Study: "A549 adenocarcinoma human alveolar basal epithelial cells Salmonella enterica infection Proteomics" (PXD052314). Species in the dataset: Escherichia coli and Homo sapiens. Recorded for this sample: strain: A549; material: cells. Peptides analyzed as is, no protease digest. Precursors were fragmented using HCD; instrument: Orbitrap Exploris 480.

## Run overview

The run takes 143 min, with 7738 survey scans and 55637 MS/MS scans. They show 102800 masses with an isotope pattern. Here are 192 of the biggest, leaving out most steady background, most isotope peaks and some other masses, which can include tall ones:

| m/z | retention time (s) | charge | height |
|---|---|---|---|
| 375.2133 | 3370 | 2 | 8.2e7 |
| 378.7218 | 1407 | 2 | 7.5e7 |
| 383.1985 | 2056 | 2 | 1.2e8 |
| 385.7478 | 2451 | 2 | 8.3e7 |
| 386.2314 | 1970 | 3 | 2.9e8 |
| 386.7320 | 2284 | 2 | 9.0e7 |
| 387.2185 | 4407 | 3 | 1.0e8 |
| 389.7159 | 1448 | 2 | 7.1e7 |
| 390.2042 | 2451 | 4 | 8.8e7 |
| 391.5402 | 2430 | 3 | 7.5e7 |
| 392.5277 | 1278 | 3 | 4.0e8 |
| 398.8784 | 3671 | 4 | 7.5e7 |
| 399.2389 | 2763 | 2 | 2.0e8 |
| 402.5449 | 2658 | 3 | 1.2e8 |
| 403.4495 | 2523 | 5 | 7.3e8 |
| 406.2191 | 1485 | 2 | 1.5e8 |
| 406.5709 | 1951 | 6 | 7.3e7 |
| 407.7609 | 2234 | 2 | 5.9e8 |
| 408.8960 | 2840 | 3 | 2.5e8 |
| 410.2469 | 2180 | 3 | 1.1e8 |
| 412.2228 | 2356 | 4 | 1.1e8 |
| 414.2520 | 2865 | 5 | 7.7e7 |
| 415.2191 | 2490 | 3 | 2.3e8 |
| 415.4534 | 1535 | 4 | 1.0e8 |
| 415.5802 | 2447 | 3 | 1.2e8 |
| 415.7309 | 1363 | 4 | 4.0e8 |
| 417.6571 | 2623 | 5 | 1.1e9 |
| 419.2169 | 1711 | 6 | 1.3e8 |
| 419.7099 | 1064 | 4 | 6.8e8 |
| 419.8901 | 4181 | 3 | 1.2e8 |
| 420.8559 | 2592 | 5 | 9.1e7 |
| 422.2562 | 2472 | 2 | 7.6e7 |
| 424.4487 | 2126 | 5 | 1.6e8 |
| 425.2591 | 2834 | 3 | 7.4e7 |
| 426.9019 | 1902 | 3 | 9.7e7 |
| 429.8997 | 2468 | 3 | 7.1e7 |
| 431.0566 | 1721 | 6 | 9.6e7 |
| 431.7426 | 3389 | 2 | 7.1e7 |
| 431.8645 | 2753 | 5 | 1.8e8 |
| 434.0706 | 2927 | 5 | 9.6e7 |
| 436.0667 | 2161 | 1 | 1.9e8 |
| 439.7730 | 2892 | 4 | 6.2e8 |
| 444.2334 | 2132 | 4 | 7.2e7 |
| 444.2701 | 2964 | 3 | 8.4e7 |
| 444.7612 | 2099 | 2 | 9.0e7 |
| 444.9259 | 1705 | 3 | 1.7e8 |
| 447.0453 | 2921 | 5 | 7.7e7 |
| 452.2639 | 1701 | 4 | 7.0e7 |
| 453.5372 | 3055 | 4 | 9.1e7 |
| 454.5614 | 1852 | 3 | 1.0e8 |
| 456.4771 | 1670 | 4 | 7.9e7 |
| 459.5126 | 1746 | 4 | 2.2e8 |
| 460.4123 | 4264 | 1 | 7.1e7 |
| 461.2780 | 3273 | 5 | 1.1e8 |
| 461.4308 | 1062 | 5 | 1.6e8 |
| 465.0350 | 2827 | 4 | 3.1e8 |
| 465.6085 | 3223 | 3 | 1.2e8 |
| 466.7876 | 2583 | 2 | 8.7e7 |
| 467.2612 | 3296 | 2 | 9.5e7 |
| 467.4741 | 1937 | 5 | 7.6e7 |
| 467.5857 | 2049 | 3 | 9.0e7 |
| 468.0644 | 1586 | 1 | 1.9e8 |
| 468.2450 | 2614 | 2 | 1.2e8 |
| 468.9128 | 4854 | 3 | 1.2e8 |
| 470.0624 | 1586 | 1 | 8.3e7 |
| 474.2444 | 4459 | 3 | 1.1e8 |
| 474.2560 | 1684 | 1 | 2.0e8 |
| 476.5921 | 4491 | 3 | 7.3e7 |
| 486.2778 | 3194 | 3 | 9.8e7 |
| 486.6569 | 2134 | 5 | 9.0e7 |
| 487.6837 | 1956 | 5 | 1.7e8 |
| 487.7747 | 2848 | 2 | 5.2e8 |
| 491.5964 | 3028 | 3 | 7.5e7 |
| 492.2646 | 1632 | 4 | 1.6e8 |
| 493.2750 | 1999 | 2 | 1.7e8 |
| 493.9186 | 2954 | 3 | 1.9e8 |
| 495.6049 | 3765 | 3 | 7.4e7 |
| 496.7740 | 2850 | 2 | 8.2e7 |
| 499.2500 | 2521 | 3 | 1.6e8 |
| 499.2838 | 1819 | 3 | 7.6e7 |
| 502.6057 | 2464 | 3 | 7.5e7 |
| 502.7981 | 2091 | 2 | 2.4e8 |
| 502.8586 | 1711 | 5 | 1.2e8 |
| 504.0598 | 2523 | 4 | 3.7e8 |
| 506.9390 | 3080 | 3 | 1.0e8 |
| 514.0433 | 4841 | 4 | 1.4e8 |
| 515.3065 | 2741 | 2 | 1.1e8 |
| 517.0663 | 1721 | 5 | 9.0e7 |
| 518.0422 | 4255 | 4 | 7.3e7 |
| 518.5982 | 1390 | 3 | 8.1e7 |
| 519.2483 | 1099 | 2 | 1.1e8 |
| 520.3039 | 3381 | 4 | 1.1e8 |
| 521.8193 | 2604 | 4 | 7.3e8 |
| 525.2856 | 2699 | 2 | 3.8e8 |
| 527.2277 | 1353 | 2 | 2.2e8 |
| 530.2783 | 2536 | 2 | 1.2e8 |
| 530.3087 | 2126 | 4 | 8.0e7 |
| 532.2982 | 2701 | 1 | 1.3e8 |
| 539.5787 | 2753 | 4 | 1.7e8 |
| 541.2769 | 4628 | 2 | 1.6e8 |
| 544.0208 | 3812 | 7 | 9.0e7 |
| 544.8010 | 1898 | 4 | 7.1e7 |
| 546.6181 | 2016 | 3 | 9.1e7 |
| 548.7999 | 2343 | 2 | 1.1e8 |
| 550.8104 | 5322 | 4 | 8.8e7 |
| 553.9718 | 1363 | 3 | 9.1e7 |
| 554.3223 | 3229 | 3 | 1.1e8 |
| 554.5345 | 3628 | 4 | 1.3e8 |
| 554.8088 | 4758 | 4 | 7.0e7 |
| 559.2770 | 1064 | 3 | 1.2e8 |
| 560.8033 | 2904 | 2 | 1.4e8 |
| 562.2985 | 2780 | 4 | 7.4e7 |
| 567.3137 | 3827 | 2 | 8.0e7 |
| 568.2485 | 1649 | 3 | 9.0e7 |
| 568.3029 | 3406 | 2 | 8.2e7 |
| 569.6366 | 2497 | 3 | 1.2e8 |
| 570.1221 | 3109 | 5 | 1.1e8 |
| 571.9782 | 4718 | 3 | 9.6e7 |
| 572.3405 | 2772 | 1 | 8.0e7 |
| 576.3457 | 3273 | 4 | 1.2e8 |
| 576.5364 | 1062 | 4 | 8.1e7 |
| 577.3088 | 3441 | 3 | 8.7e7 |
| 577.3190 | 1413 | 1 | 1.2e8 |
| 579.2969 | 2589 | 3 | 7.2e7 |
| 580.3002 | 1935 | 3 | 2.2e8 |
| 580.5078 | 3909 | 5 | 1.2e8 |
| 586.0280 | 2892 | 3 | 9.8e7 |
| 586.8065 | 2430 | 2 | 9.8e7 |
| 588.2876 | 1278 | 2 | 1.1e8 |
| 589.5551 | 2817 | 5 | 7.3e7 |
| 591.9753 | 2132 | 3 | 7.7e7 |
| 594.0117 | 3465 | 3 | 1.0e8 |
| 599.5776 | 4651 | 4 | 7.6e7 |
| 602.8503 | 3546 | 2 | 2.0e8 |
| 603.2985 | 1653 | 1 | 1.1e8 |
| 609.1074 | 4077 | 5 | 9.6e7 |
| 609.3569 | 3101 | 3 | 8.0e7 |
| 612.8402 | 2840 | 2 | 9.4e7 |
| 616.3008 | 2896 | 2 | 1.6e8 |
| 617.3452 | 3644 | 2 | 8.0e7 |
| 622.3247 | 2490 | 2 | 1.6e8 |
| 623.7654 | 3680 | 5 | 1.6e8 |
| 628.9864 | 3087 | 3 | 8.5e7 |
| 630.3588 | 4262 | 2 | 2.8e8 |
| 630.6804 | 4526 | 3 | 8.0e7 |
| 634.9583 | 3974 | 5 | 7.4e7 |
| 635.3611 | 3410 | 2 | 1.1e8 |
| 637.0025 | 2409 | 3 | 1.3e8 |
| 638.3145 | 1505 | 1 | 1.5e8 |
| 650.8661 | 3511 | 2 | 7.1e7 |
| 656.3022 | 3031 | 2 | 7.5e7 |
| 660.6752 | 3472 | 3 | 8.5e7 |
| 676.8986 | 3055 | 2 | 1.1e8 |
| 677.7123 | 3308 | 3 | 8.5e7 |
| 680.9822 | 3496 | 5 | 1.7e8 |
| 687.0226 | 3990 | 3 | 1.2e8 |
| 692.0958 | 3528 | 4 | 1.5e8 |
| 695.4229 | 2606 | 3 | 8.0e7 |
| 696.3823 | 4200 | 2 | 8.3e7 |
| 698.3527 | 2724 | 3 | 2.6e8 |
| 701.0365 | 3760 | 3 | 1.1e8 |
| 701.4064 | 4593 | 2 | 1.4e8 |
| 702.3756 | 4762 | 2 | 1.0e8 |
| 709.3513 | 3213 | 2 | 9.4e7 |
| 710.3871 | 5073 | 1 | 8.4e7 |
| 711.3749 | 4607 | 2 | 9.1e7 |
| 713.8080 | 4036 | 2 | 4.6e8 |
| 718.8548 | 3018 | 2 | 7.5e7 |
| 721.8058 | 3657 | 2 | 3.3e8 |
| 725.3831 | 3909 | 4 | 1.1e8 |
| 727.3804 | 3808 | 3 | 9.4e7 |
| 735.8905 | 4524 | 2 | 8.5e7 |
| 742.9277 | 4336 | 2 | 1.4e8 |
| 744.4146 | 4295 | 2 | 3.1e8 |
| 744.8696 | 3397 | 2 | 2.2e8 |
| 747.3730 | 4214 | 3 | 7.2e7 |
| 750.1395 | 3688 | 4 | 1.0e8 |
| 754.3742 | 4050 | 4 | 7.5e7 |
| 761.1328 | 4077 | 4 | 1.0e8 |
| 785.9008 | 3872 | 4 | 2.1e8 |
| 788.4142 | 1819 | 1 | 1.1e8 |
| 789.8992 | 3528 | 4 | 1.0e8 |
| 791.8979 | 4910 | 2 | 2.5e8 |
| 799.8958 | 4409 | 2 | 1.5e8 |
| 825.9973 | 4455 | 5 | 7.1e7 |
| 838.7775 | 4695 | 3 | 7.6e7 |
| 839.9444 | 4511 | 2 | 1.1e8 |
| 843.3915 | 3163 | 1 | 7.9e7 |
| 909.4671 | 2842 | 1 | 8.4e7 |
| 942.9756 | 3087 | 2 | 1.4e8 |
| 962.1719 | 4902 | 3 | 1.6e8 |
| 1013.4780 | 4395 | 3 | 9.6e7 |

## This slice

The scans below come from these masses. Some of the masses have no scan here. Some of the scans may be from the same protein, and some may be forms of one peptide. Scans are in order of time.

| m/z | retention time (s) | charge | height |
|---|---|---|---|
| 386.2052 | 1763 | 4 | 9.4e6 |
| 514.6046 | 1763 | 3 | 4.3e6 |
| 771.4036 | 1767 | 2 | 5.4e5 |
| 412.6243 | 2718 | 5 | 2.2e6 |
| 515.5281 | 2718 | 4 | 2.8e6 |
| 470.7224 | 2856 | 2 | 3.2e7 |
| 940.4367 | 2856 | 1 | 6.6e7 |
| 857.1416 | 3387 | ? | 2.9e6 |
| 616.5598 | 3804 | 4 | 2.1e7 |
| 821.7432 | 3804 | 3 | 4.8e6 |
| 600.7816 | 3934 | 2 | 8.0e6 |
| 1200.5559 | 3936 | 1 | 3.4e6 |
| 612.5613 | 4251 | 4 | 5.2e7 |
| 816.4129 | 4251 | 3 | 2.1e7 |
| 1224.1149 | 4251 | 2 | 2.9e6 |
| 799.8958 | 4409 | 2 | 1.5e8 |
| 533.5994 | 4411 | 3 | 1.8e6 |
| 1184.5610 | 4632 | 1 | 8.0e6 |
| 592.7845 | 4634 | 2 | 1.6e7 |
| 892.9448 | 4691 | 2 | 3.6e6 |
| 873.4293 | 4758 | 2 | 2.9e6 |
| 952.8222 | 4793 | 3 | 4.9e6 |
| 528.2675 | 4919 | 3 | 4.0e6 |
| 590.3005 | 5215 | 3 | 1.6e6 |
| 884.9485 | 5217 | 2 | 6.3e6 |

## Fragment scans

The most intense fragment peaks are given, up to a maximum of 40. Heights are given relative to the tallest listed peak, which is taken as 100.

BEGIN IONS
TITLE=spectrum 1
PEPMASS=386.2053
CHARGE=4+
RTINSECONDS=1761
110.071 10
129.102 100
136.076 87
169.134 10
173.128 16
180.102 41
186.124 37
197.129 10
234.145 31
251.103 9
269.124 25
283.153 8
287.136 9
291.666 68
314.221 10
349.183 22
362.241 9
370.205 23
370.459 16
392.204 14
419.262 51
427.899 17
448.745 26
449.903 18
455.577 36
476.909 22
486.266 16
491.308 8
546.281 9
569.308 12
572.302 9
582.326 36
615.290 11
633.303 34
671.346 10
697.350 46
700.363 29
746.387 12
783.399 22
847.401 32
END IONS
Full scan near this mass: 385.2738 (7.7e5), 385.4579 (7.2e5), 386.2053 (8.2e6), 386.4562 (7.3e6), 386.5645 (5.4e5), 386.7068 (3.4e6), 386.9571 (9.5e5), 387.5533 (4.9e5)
Sequences that fit:
* LM(+15.99)ERLSVDYGKKS [high]
Assigned peaks: 234.15 [y2], 362.24 [y3], 419.26 [y4], 582.33 [y5], 291.67 [y5++], 697.35 [y6], 349.18 [y6++], 427.90 [y11+++], 476.91 [y12+++], 746.39 [b6], 283.15 [y5-NH3++], 197.13 [b2-CH4SO], 370.21 [p-CH4SO++++], 186.12 [internal GK], 314.22 [internal GKK], 486.27 [internal ERLS], 136.08 [imm Y], 370.46 [p-CH4SO++++ iso1]

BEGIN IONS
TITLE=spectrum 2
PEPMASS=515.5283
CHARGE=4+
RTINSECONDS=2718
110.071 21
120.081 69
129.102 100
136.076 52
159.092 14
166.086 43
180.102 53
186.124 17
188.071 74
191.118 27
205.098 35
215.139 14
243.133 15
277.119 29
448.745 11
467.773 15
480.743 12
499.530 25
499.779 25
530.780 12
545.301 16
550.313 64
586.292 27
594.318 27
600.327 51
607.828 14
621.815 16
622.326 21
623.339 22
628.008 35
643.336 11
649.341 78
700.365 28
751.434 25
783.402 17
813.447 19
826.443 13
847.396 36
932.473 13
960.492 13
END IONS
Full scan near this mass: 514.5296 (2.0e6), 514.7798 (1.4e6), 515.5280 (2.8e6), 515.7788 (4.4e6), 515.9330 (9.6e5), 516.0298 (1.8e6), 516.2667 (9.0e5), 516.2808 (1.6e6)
Against scan 1, the neutral mass is about 517.29 Da heavier. Moved by the same mass, divided by the ion's charge: that scan's y2 to 751.43 (y6 here), y5++ to 550.31 (y9++ here), y6++ to 607.83 (y10++ here), y11+++ to 600.33 (y15+++ here), y12+++ to 649.34 (y16+++ here).
Sequences that fit:
* LM(+15.99)ERLSVDYGKKSKLEF [high]
Assigned peaks: 166.09 [y1], 623.34 [y5], 751.43 [y6], 550.31 [y9++], 607.83 [y10++], 600.33 [y15+++], 649.34 [y16+++], 960.49 [b8], 480.74 [b8++], 826.44 [b14++], 277.12 [y2-H2O], 499.53 [p-CH4SO++++], 120.08 [imm F], 136.08 [imm Y], 499.78 [p-CH4SO++++ iso1]

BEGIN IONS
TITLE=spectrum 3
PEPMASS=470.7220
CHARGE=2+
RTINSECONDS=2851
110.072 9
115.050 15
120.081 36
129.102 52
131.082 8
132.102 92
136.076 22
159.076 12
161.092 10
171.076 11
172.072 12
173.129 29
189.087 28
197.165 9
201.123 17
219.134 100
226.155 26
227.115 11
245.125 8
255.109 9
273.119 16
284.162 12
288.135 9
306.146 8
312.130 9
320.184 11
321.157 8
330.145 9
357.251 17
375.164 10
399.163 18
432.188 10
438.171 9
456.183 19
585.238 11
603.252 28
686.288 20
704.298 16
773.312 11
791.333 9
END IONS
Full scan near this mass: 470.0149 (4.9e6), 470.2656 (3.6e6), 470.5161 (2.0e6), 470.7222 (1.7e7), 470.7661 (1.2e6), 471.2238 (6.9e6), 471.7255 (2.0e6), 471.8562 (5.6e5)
Sequences that fit:
* GGGTGSGFTSL [high]
Assigned peaks: 132.10 [y1], 219.13 [y2], 320.18 [y3], 115.05 [b2], 172.07 [b3], 273.12 [b4], 330.15 [b5], 201.12 [y2-H2O], 255.11 [b4-H2O], 312.13 [b5-H2O], 399.16 [b6-H2O], 456.18 [b7-H2O], 603.25 [b8-H2O], 704.30 [b9-H2O], 791.33 [b10-H2O], 245.13 [a4], 131.08 [internal GT-CO], 159.08 [internal GT], 161.09 [internal TS-CO], 171.08 [internal TS-H2O], 189.09 [internal TS], 288.14 [internal GFT-H2O], 306.15 [internal GFT], 120.08 [imm F]

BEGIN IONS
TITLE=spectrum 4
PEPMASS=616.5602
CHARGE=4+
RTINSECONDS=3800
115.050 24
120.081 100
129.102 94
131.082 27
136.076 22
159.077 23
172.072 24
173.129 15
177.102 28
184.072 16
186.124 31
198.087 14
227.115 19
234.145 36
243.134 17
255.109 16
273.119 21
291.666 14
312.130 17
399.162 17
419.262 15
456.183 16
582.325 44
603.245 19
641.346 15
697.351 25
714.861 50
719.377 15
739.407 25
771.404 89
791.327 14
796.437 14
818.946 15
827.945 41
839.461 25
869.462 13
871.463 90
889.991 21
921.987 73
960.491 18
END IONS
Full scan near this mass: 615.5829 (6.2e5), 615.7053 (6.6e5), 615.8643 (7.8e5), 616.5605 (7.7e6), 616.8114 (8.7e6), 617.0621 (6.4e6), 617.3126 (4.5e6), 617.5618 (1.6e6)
Against scan 1, the neutral mass is about 921.42 Da heavier. Recurring here: scan 1's y2, y4, y5, y5++ and y6.
Sequences that fit:
* GGGTGSGFTSLLM(+15.99)ERLSVDYGKKS [high]
Assigned peaks: 234.15 [y2], 419.26 [y4], 582.33 [y5], 291.67 [y5++], 697.35 [y6], 641.35 [y11++], 714.86 [y12++], 771.40 [y13++], 827.95 [y14++], 871.46 [y15++], 921.99 [y16++], 115.05 [b2], 172.07 [b3], 273.12 [b4], 739.41 [y13-CH4SO++], 818.95 [y14-H2O++], 839.46 [y15-CH4SO++], 889.99 [y16-CH4SO++], 255.11 [b4-H2O], 312.13 [b5-H2O], 399.16 [b6-H2O], 456.18 [b7-H2O], 791.33 [b10-H2O], 131.08 [internal GT-CO], 159.08 [internal GT], 186.12 [internal GK], 120.08 [imm F], 136.08 [imm Y]

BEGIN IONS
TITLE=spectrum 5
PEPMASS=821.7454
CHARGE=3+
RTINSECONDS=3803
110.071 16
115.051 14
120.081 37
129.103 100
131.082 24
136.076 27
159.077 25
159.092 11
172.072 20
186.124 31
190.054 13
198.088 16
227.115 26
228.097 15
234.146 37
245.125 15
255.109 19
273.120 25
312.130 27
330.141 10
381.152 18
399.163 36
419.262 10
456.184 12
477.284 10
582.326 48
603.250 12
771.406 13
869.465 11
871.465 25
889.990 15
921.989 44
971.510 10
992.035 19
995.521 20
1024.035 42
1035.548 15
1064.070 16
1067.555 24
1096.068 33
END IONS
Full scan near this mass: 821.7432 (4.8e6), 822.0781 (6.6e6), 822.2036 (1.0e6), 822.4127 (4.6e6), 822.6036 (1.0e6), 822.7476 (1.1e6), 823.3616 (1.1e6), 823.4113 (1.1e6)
The same neutral mass as scan 4, in a different charge state and at about the same time. Recurring here: scan 4's b3, b4, y2, y4, y5, y13++, y15++ and y16++.
Sequences that fit:
* GGGTGSGFTSLLM(+15.99)ERLSVDYGKKS [high]
Assigned peaks: 234.15 [y2], 419.26 [y4], 582.33 [y5], 771.41 [y13++], 871.47 [y15++], 921.99 [y16++], 995.52 [y17++], 1024.04 [y18++], 1067.56 [y19++], 1096.07 [y20++], 115.05 [b2], 172.07 [b3], 273.12 [b4], 330.14 [b5], 889.99 [y16-CH4SO++], 992.04 [y18-CH4SO++], 1035.55 [y19-CH4SO++], 255.11 [b4-H2O], 312.13 [b5-H2O], 399.16 [b6-H2O], 456.18 [b7-H2O], 603.25 [b8-H2O], 245.13 [a4], 131.08 [internal GT-CO], 159.08 [internal GT], 186.12 [internal GK], 477.28 [internal YGKK], 120.08 [imm F], 136.08 [imm Y]

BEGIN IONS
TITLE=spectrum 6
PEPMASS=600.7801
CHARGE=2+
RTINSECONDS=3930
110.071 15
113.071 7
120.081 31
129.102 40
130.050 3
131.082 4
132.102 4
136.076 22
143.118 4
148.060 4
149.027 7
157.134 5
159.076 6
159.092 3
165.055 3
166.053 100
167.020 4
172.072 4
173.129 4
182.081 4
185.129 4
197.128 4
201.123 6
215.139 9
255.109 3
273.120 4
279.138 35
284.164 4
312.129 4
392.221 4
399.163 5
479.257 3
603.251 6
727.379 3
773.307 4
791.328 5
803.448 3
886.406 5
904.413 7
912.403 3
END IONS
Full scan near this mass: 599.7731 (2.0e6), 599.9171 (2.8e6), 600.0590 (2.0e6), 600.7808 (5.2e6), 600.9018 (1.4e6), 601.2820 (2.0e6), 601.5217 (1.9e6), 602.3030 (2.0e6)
Relative to scan 3, the neutral mass is about 260.12 Da heavier. The peaks in common include that scan's b3 and b4. Shifted by that mass: scan 3's y1 to 392.22 (y3 here), y2 to 479.26 (y4 here).
Sequences that fit:
* GGGTGSGFTSLLM(+15.99) [high]
Assigned peaks: 166.05 [y1], 279.14 [y2], 392.22 [y3], 479.26 [y4], 172.07 [b3], 273.12 [b4], 215.14 [y2-CH4SO], 255.11 [b4-H2O], 312.13 [b5-H2O], 399.16 [b6-H2O], 603.25 [b8-H2O], 791.33 [b10-H2O], 904.41 [b11-H2O], 131.08 [internal GT-CO], 159.08 [internal GT], 173.13 [internal SL-CO], 201.12 [internal SL], 120.08 [imm F]

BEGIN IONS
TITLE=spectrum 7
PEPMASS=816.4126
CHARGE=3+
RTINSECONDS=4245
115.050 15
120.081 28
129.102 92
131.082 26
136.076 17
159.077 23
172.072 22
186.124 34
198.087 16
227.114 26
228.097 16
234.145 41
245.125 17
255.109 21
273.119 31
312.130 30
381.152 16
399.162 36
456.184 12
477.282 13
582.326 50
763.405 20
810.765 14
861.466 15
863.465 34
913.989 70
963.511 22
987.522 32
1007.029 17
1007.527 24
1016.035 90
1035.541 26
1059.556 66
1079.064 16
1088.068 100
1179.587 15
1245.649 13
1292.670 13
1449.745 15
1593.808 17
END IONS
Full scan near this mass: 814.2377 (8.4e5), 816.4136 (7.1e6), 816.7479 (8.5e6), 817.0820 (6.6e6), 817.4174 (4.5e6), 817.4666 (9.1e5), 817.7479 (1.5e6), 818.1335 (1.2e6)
Relative to scan 4, the neutral mass is about 16.00 Da lighter. Shared peaks include that scan's b2, b3, b4, y2 and y5. Shifted by that mass, divided by the ion's charge: scan 4's y13++ to 763.41, y15++ to 863.47, y16++ to 913.99.
Sequences that fit:
* GGGTGSGFTSLLMERLSVDYGKKS [fairly high]
Assigned peaks: 234.15 [y2], 582.33 [y5], 763.41 [y13++], 863.47 [y15++], 913.99 [y16++], 987.52 [y17++], 1016.04 [y18++], 1059.56 [y19++], 1088.07 [y20++], 115.05 [b2], 172.07 [b3], 273.12 [b4], 1007.03 [y18-H2O++], 1007.53 [y18-NH3++], 1079.06 [y20-H2O++], 255.11 [b4-H2O], 312.13 [b5-H2O], 399.16 [b6-H2O], 456.18 [b7-H2O], 245.13 [a4], 131.08 [internal GT-CO], 159.08 [internal GT], 186.12 [internal GK], 477.28 [internal YGKK], 120.08 [imm F], 136.08 [imm Y]

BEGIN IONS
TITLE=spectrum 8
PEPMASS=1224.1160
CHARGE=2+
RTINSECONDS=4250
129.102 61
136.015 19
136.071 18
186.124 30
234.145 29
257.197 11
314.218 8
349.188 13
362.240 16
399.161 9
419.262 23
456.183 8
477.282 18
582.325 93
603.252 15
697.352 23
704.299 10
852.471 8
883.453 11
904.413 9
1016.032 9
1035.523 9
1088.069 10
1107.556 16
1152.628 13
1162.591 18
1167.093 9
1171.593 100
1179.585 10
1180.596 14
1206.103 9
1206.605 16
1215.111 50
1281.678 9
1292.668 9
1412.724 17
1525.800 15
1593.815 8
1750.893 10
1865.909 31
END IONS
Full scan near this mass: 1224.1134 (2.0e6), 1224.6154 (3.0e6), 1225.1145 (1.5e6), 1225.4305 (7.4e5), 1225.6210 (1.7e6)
The same neutral mass as scan 7, in a different charge state and at about the same time. Recurring here: scan 7's y2, y5, y18++ and y20++.
Sequences that fit:
* GGGTGSGFTSLLMERLSVDYGKKS [high]
Assigned peaks: 234.15 [y2], 362.24 [y3], 419.26 [y4], 582.33 [y5], 697.35 [y6], 883.45 [y8], 1152.63 [y10], 1281.68 [y11], 1412.72 [y12], 1525.80 [y13], 1016.03 [y18++], 1088.07 [y20++], 1167.09 [y22++], 1750.89 [b18], 1865.91 [b19], 1107.56 [b22++], 1171.59 [b23++], 399.16 [b6-H2O], 456.18 [b7-H2O], 603.25 [b8-H2O], 704.30 [b9-H2O], 904.41 [b11-H2O], 1162.59 [b23-H2O++], 1215.11 [p-H2O++], 186.12 [internal GK], 257.20 [internal KK], 314.22 [internal GKK], 349.19 [internal YGK], 477.28 [internal YGKK]

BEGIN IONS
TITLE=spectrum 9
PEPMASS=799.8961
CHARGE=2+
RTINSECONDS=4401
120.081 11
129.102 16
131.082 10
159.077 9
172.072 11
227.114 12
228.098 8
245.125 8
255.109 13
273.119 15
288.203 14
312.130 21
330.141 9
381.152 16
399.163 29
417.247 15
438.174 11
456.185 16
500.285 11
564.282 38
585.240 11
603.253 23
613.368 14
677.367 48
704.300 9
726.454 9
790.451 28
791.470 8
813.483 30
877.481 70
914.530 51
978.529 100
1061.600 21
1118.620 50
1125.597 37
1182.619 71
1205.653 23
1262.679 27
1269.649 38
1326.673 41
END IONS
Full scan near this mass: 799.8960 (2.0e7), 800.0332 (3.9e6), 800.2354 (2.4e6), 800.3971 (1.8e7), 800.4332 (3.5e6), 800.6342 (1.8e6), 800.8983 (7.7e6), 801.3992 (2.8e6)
Against scan 6, this peptide measures about 398.23 Da heavier. Shared peaks include that scan's b3 and b4. Shifted by that mass: scan 6's y1 to 564.28 (y4 here), y2 to 677.37 (y5 here), y3 to 790.45 (y6 here), y4 to 877.48 (y7 here).
Sequences that fit:
* GGGTGSGFTSLLM(+15.99)ERL [high]
Assigned peaks: 288.20 [y2], 417.25 [y3], 564.28 [y4], 677.37 [y5], 790.45 [y6], 877.48 [y7], 978.53 [y8], 1125.60 [y9], 1182.62 [y10], 1269.65 [y11], 1326.67 [y12], 172.07 [b3], 273.12 [b4], 330.14 [b5], 500.29 [y4-CH4SO], 613.37 [y5-CH4SO], 726.45 [y6-CH4SO], 813.48 [y7-CH4SO], 914.53 [y8-CH4SO], 1061.60 [y9-CH4SO], 1118.62 [y10-CH4SO], 1205.65 [y11-CH4SO], 1262.68 [y12-CH4SO], 255.11 [b4-H2O], 312.13 [b5-H2O], 399.16 [b6-H2O], 456.19 [b7-H2O], 603.25 [b8-H2O], 704.30 [b9-H2O], 245.13 [a4], 131.08 [internal GT-CO], 159.08 [internal GT], 120.08 [imm F]

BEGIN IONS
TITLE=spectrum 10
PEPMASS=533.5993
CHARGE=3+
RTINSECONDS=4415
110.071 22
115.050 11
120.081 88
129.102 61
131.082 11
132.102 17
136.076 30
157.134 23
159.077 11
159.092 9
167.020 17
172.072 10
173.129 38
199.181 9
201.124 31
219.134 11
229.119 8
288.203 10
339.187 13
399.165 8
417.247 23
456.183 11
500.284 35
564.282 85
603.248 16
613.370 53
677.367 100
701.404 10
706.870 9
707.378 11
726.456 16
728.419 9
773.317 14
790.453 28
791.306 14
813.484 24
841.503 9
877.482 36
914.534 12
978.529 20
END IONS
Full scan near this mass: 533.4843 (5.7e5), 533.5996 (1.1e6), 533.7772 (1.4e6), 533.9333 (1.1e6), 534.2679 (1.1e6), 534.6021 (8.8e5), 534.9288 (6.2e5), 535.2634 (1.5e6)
The same neutral mass as scan 9, in a different charge state and at about the same time. Recurring here: scan 9's b3, y2, y3, y4, y5, y6, y7 and y8.
Sequences that fit:
* GGGTGSGFTSLLM(+15.99)ERL [high]
Assigned peaks: 132.10 [y1], 288.20 [y2], 417.25 [y3], 564.28 [y4], 677.37 [y5], 339.19 [y5++], 790.45 [y6], 877.48 [y7], 978.53 [y8], 115.05 [b2], 172.07 [b3], 500.28 [y4-CH4SO], 613.37 [y5-CH4SO], 726.46 [y6-CH4SO], 813.48 [y7-CH4SO], 914.53 [y8-CH4SO], 399.17 [b6-H2O], 456.18 [b7-H2O], 603.25 [b8-H2O], 131.08 [internal GT-CO], 159.08 [internal GT], 173.13 [internal SL-CO], 201.12 [internal SL], 120.08 [imm F]

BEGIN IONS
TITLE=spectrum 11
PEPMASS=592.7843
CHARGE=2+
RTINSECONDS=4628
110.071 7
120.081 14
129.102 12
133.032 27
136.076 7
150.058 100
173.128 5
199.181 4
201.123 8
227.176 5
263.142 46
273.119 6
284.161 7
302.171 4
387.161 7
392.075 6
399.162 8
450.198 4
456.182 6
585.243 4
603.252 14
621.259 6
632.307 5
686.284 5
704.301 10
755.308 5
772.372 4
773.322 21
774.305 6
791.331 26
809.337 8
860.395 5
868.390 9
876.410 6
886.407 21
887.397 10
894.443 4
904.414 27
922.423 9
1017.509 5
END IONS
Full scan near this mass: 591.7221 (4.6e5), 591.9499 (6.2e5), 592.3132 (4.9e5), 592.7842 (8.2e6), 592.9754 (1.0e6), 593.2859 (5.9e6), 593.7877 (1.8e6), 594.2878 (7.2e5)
Relative to scan 6, this peptide measures about 15.99 Da lighter. Shared peaks include that scan's b4. Moved by the same mass: scan 6's y1 to 150.06, y2 to 263.14.
Sequences that fit:
* GGGTGSGFTSLLM [fairly high]
Assigned peaks: 150.06 [y1], 263.14 [y2], 273.12 [b4], 621.26 [b8], 809.34 [b10], 922.42 [b11], 894.44 [y9-H2O], 399.16 [b6-H2O], 456.18 [b7-H2O], 603.25 [b8-H2O], 704.30 [b9-H2O], 791.33 [b10-H2O], 904.41 [b11-H2O], 1017.51 [b12-H2O], 173.13 [internal SL-CO], 199.18 [internal LL-CO], 201.12 [internal SL], 227.18 [internal LL], 284.16 [internal TSL-H2O], 302.17 [internal TSL], 120.08 [imm F]

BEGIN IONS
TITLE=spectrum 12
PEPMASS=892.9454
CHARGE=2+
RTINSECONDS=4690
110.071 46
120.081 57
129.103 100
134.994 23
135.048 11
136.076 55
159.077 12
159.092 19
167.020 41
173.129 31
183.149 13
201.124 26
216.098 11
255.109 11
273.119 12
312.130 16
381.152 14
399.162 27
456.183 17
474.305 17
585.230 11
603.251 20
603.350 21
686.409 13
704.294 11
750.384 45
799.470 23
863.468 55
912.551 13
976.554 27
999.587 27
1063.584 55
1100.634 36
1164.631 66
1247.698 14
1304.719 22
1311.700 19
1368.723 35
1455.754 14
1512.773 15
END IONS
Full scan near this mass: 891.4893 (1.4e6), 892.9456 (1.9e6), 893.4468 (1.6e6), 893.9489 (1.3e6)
Compared with scan 9, the neutral mass is about 186.10 Da heavier. Recurring here: scan 9's b4. Moved by the same mass: scan 9's y2 to 474.31 (y4 here), y3 to 603.35 (y5 here), y4 to 750.38 (y6 here), y5 to 863.47 (y7 here), y6 to 976.55 (y8 here).
Sequences that fit:
* GGGTGSGFTSLLM(+15.99)ERLSV [high]
Assigned peaks: 474.31 [y4], 603.35 [y5], 750.38 [y6], 863.47 [y7], 976.55 [y8], 1063.58 [y9], 1164.63 [y10], 1311.70 [y11], 1368.72 [y12], 1455.75 [y13], 1512.77 [y14], 273.12 [b4], 799.47 [y7-CH4SO], 912.55 [y8-CH4SO], 999.59 [y9-CH4SO], 1100.63 [y10-CH4SO], 1247.70 [y11-CH4SO], 1304.72 [y12-CH4SO], 255.11 [b4-H2O], 312.13 [b5-H2O], 399.16 [b6-H2O], 456.18 [b7-H2O], 603.25 [b8-H2O], 159.08 [internal GT], 173.13 [internal SL-CO], 201.12 [internal SL], 216.10 [internal GGT], 120.08 [imm F]

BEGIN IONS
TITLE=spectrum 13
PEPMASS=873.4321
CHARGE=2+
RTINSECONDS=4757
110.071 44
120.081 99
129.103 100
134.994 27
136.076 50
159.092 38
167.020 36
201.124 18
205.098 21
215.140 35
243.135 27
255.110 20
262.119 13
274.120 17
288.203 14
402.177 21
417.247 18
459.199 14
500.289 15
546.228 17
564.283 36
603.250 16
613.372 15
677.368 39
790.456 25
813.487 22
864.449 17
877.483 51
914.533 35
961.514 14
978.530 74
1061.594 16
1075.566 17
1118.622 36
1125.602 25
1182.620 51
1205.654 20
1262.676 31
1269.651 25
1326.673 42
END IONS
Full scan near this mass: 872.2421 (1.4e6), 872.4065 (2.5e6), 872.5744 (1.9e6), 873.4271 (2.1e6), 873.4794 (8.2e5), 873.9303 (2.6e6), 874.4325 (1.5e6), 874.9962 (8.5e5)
Against scan 9, this peptide measures about 147.07 Da heavier. The peaks in common include scan 9's y5, y6, y7, y8, y9, y10, y11 and y12.
Sequences that fit:
* FGGGTGSGFTSLLM(+15.99)ERL [high]
Assigned peaks: 288.20 [y2], 417.25 [y3], 564.28 [y4], 677.37 [y5], 790.46 [y6], 877.48 [y7], 978.53 [y8], 1125.60 [y9], 1182.62 [y10], 1269.65 [y11], 1326.67 [y12], 205.10 [b2], 262.12 [b3], 613.37 [y5-CH4SO], 813.49 [y7-CH4SO], 914.53 [y8-CH4SO], 961.51 [y8-NH3], 1061.59 [y9-CH4SO], 1118.62 [y10-CH4SO], 1205.65 [y11-CH4SO], 1262.68 [y12-CH4SO], 402.18 [b5-H2O], 459.20 [b6-H2O], 546.23 [b7-H2O], 603.25 [b8-H2O], 201.12 [internal SL], 120.08 [imm F]

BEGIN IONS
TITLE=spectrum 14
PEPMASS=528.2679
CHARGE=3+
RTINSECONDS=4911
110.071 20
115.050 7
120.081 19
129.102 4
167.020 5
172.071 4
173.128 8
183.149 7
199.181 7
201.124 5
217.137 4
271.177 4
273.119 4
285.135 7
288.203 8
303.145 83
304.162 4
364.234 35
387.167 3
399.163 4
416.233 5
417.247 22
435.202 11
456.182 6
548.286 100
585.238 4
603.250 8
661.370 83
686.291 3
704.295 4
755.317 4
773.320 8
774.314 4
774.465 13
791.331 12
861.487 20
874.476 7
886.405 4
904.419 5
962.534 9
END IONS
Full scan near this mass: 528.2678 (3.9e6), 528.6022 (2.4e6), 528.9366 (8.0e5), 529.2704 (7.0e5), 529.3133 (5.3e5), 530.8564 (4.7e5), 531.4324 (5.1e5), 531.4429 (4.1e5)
Against scan 10, the neutral mass is about 15.99 Da lighter. Shared peaks include that scan's b2, b3, y2 and y3. Shifted by that mass: that scan's y4 to 548.29, y5 to 661.37, y7 to 861.49, y8 to 962.53.
Sequences that fit:
* GGGTGSGFTSLLMERL [high]
Assigned peaks: 288.20 [y2], 417.25 [y3], 548.29 [y4], 661.37 [y5], 861.49 [y7], 962.53 [y8], 115.05 [b2], 172.07 [b3], 273.12 [b4], 271.18 [y2-NH3], 399.16 [b6-H2O], 456.18 [b7-H2O], 603.25 [b8-H2O], 704.30 [b9-H2O], 791.33 [b10-H2O], 904.42 [b11-H2O], 173.13 [internal SL-CO], 201.12 [internal SL], 120.08 [imm F]

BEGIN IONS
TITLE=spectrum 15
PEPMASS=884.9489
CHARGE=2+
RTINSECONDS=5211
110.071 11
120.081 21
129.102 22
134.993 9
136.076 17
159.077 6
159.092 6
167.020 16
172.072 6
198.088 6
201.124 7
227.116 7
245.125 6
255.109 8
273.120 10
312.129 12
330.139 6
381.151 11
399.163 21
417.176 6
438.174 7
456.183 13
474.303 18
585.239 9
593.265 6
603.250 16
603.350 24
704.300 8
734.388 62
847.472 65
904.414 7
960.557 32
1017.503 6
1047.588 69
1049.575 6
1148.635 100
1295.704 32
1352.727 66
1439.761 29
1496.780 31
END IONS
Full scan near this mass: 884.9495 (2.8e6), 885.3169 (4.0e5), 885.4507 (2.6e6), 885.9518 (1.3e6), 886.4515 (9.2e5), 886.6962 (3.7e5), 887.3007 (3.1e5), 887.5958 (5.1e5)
Compared with scan 12, this peptide measures about 15.99 Da lighter. Shared peaks include scan 12's b4, y4 and y5. Moved by the same mass: scan 12's y6 to 734.39, y7 to 847.47, y8 to 960.56, y9 to 1047.59, y10 to 1148.64.
Sequences that fit:
* GGGTGSGFTSLLMERLSV [high]
Assigned peaks: 474.30 [y4], 603.35 [y5], 734.39 [y6], 847.47 [y7], 960.56 [y8], 1047.59 [y9], 1148.64 [y10], 1295.70 [y11], 1352.73 [y12], 1439.76 [y13], 1496.78 [y14], 172.07 [b3], 273.12 [b4], 330.14 [b5], 417.18 [b6], 255.11 [b4-H2O], 312.13 [b5-H2O], 399.16 [b6-H2O], 456.18 [b7-H2O], 603.25 [b8-H2O], 704.30 [b9-H2O], 904.41 [b11-H2O], 1017.50 [b12-H2O], 245.13 [a4], 159.08 [internal GT], 201.12 [internal SL], 120.08 [imm F]

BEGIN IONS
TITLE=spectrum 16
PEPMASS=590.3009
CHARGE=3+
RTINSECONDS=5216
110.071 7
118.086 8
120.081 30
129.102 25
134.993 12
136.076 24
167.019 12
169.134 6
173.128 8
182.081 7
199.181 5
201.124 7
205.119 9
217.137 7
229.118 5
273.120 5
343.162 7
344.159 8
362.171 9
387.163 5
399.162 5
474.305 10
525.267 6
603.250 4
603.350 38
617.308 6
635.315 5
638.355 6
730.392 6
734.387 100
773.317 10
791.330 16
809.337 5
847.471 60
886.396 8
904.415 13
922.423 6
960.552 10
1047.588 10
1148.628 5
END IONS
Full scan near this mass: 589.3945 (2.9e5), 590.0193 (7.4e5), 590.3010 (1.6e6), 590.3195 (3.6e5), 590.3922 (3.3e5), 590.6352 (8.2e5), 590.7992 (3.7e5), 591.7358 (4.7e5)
The same neutral mass as scan 15, at another charge and at about the same time. The peaks in common include scan 15's b4, y4, y5, y6, y7, y8, y9 and y10.
Sequences that fit:
* GGGTGSGFTSLLMERLSV [high]
Assigned peaks: 118.09 [y1], 205.12 [y2], 474.31 [y4], 603.35 [y5], 734.39 [y6], 847.47 [y7], 960.55 [y8], 1047.59 [y9], 1148.63 [y10], 273.12 [b4], 809.34 [b10], 922.42 [b11], 399.16 [b6-H2O], 603.25 [b8-H2O], 791.33 [b10-H2O], 904.42 [b11-H2O], 173.13 [internal SL-CO], 201.12 [internal SL], 120.08 [imm F]

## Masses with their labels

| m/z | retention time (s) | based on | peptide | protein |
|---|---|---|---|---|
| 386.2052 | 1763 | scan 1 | LM(+15.99)ERLSVDYGKKS | TUBA1B (or a close relative) |
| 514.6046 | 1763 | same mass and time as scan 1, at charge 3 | LM(+15.99)ERLSVDYGKKS | TUBA1B (or a close relative) |
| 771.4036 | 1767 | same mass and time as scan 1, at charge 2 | LM(+15.99)ERLSVDYGKKS | TUBA1B (or a close relative) |
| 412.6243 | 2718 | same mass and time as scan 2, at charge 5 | LM(+15.99)ERLSVDYGKKSKLEF | TUBA1B (or a close relative) |
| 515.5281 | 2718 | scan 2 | LM(+15.99)ERLSVDYGKKSKLEF | TUBA1B (or a close relative) |
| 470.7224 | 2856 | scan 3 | GGGTGSGFTSL | TUBA1B (or a close relative) |
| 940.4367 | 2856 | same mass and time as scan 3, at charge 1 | GGGTGSGFTSL | TUBA1B (or a close relative) |
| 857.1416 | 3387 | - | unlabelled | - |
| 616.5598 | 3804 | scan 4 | GGGTGSGFTSLLM(+15.99)ERLSVDYGKKS | TUBA1B (or a close relative) |
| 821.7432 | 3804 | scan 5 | GGGTGSGFTSLLM(+15.99)ERLSVDYGKKS | TUBA1B (or a close relative) |
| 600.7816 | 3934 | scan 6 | GGGTGSGFTSLLM(+15.99) | TUBA1B (or a close relative) |
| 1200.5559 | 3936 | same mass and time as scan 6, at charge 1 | GGGTGSGFTSLLM(+15.99) | TUBA1B (or a close relative) |
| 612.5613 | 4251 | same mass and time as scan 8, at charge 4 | GGGTGSGFTSLLMERLSVDYGKKS | TUBA1B (or a close relative) |
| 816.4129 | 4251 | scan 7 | GGGTGSGFTSLLMERLSVDYGKKS | TUBA1B (or a close relative) |
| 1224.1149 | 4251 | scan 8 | GGGTGSGFTSLLMERLSVDYGKKS | TUBA1B (or a close relative) |
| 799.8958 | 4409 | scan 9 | GGGTGSGFTSLLM(+15.99)ERL | TUBA1B (or a close relative) |
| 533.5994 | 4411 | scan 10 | GGGTGSGFTSLLM(+15.99)ERL | TUBA1B (or a close relative) |
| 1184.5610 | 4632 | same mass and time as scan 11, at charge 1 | GGGTGSGFTSLLM | TUBA1B (or a close relative) |
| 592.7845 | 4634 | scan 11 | GGGTGSGFTSLLM | TUBA1B (or a close relative) |
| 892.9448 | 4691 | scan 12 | GGGTGSGFTSLLM(+15.99)ERLSV | TUBA1B (or a close relative) |
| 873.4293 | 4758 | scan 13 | FGGGTGSGFTSLLM(+15.99)ERL | TUBA1B (or a close relative) |
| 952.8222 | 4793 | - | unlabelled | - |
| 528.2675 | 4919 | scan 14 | GGGTGSGFTSLLMERL | TUBA1B (or a close relative) |
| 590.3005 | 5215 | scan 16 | GGGTGSGFTSLLMERLSV | TUBA1B (or a close relative) |
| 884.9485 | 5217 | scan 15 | GGGTGSGFTSLLMERLSV | TUBA1B (or a close relative) |

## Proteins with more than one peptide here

- Scans 1, 2, 3, 4, 5, 6, 7, 8, 9, 10, 11, 12, 13, 14, 15 and 16: 8 peptides of Tubulin alpha-1B chain (TUBA1B, P68363). These scans cover residues 141-169 of its 451 residues. Each could also come from a close relative.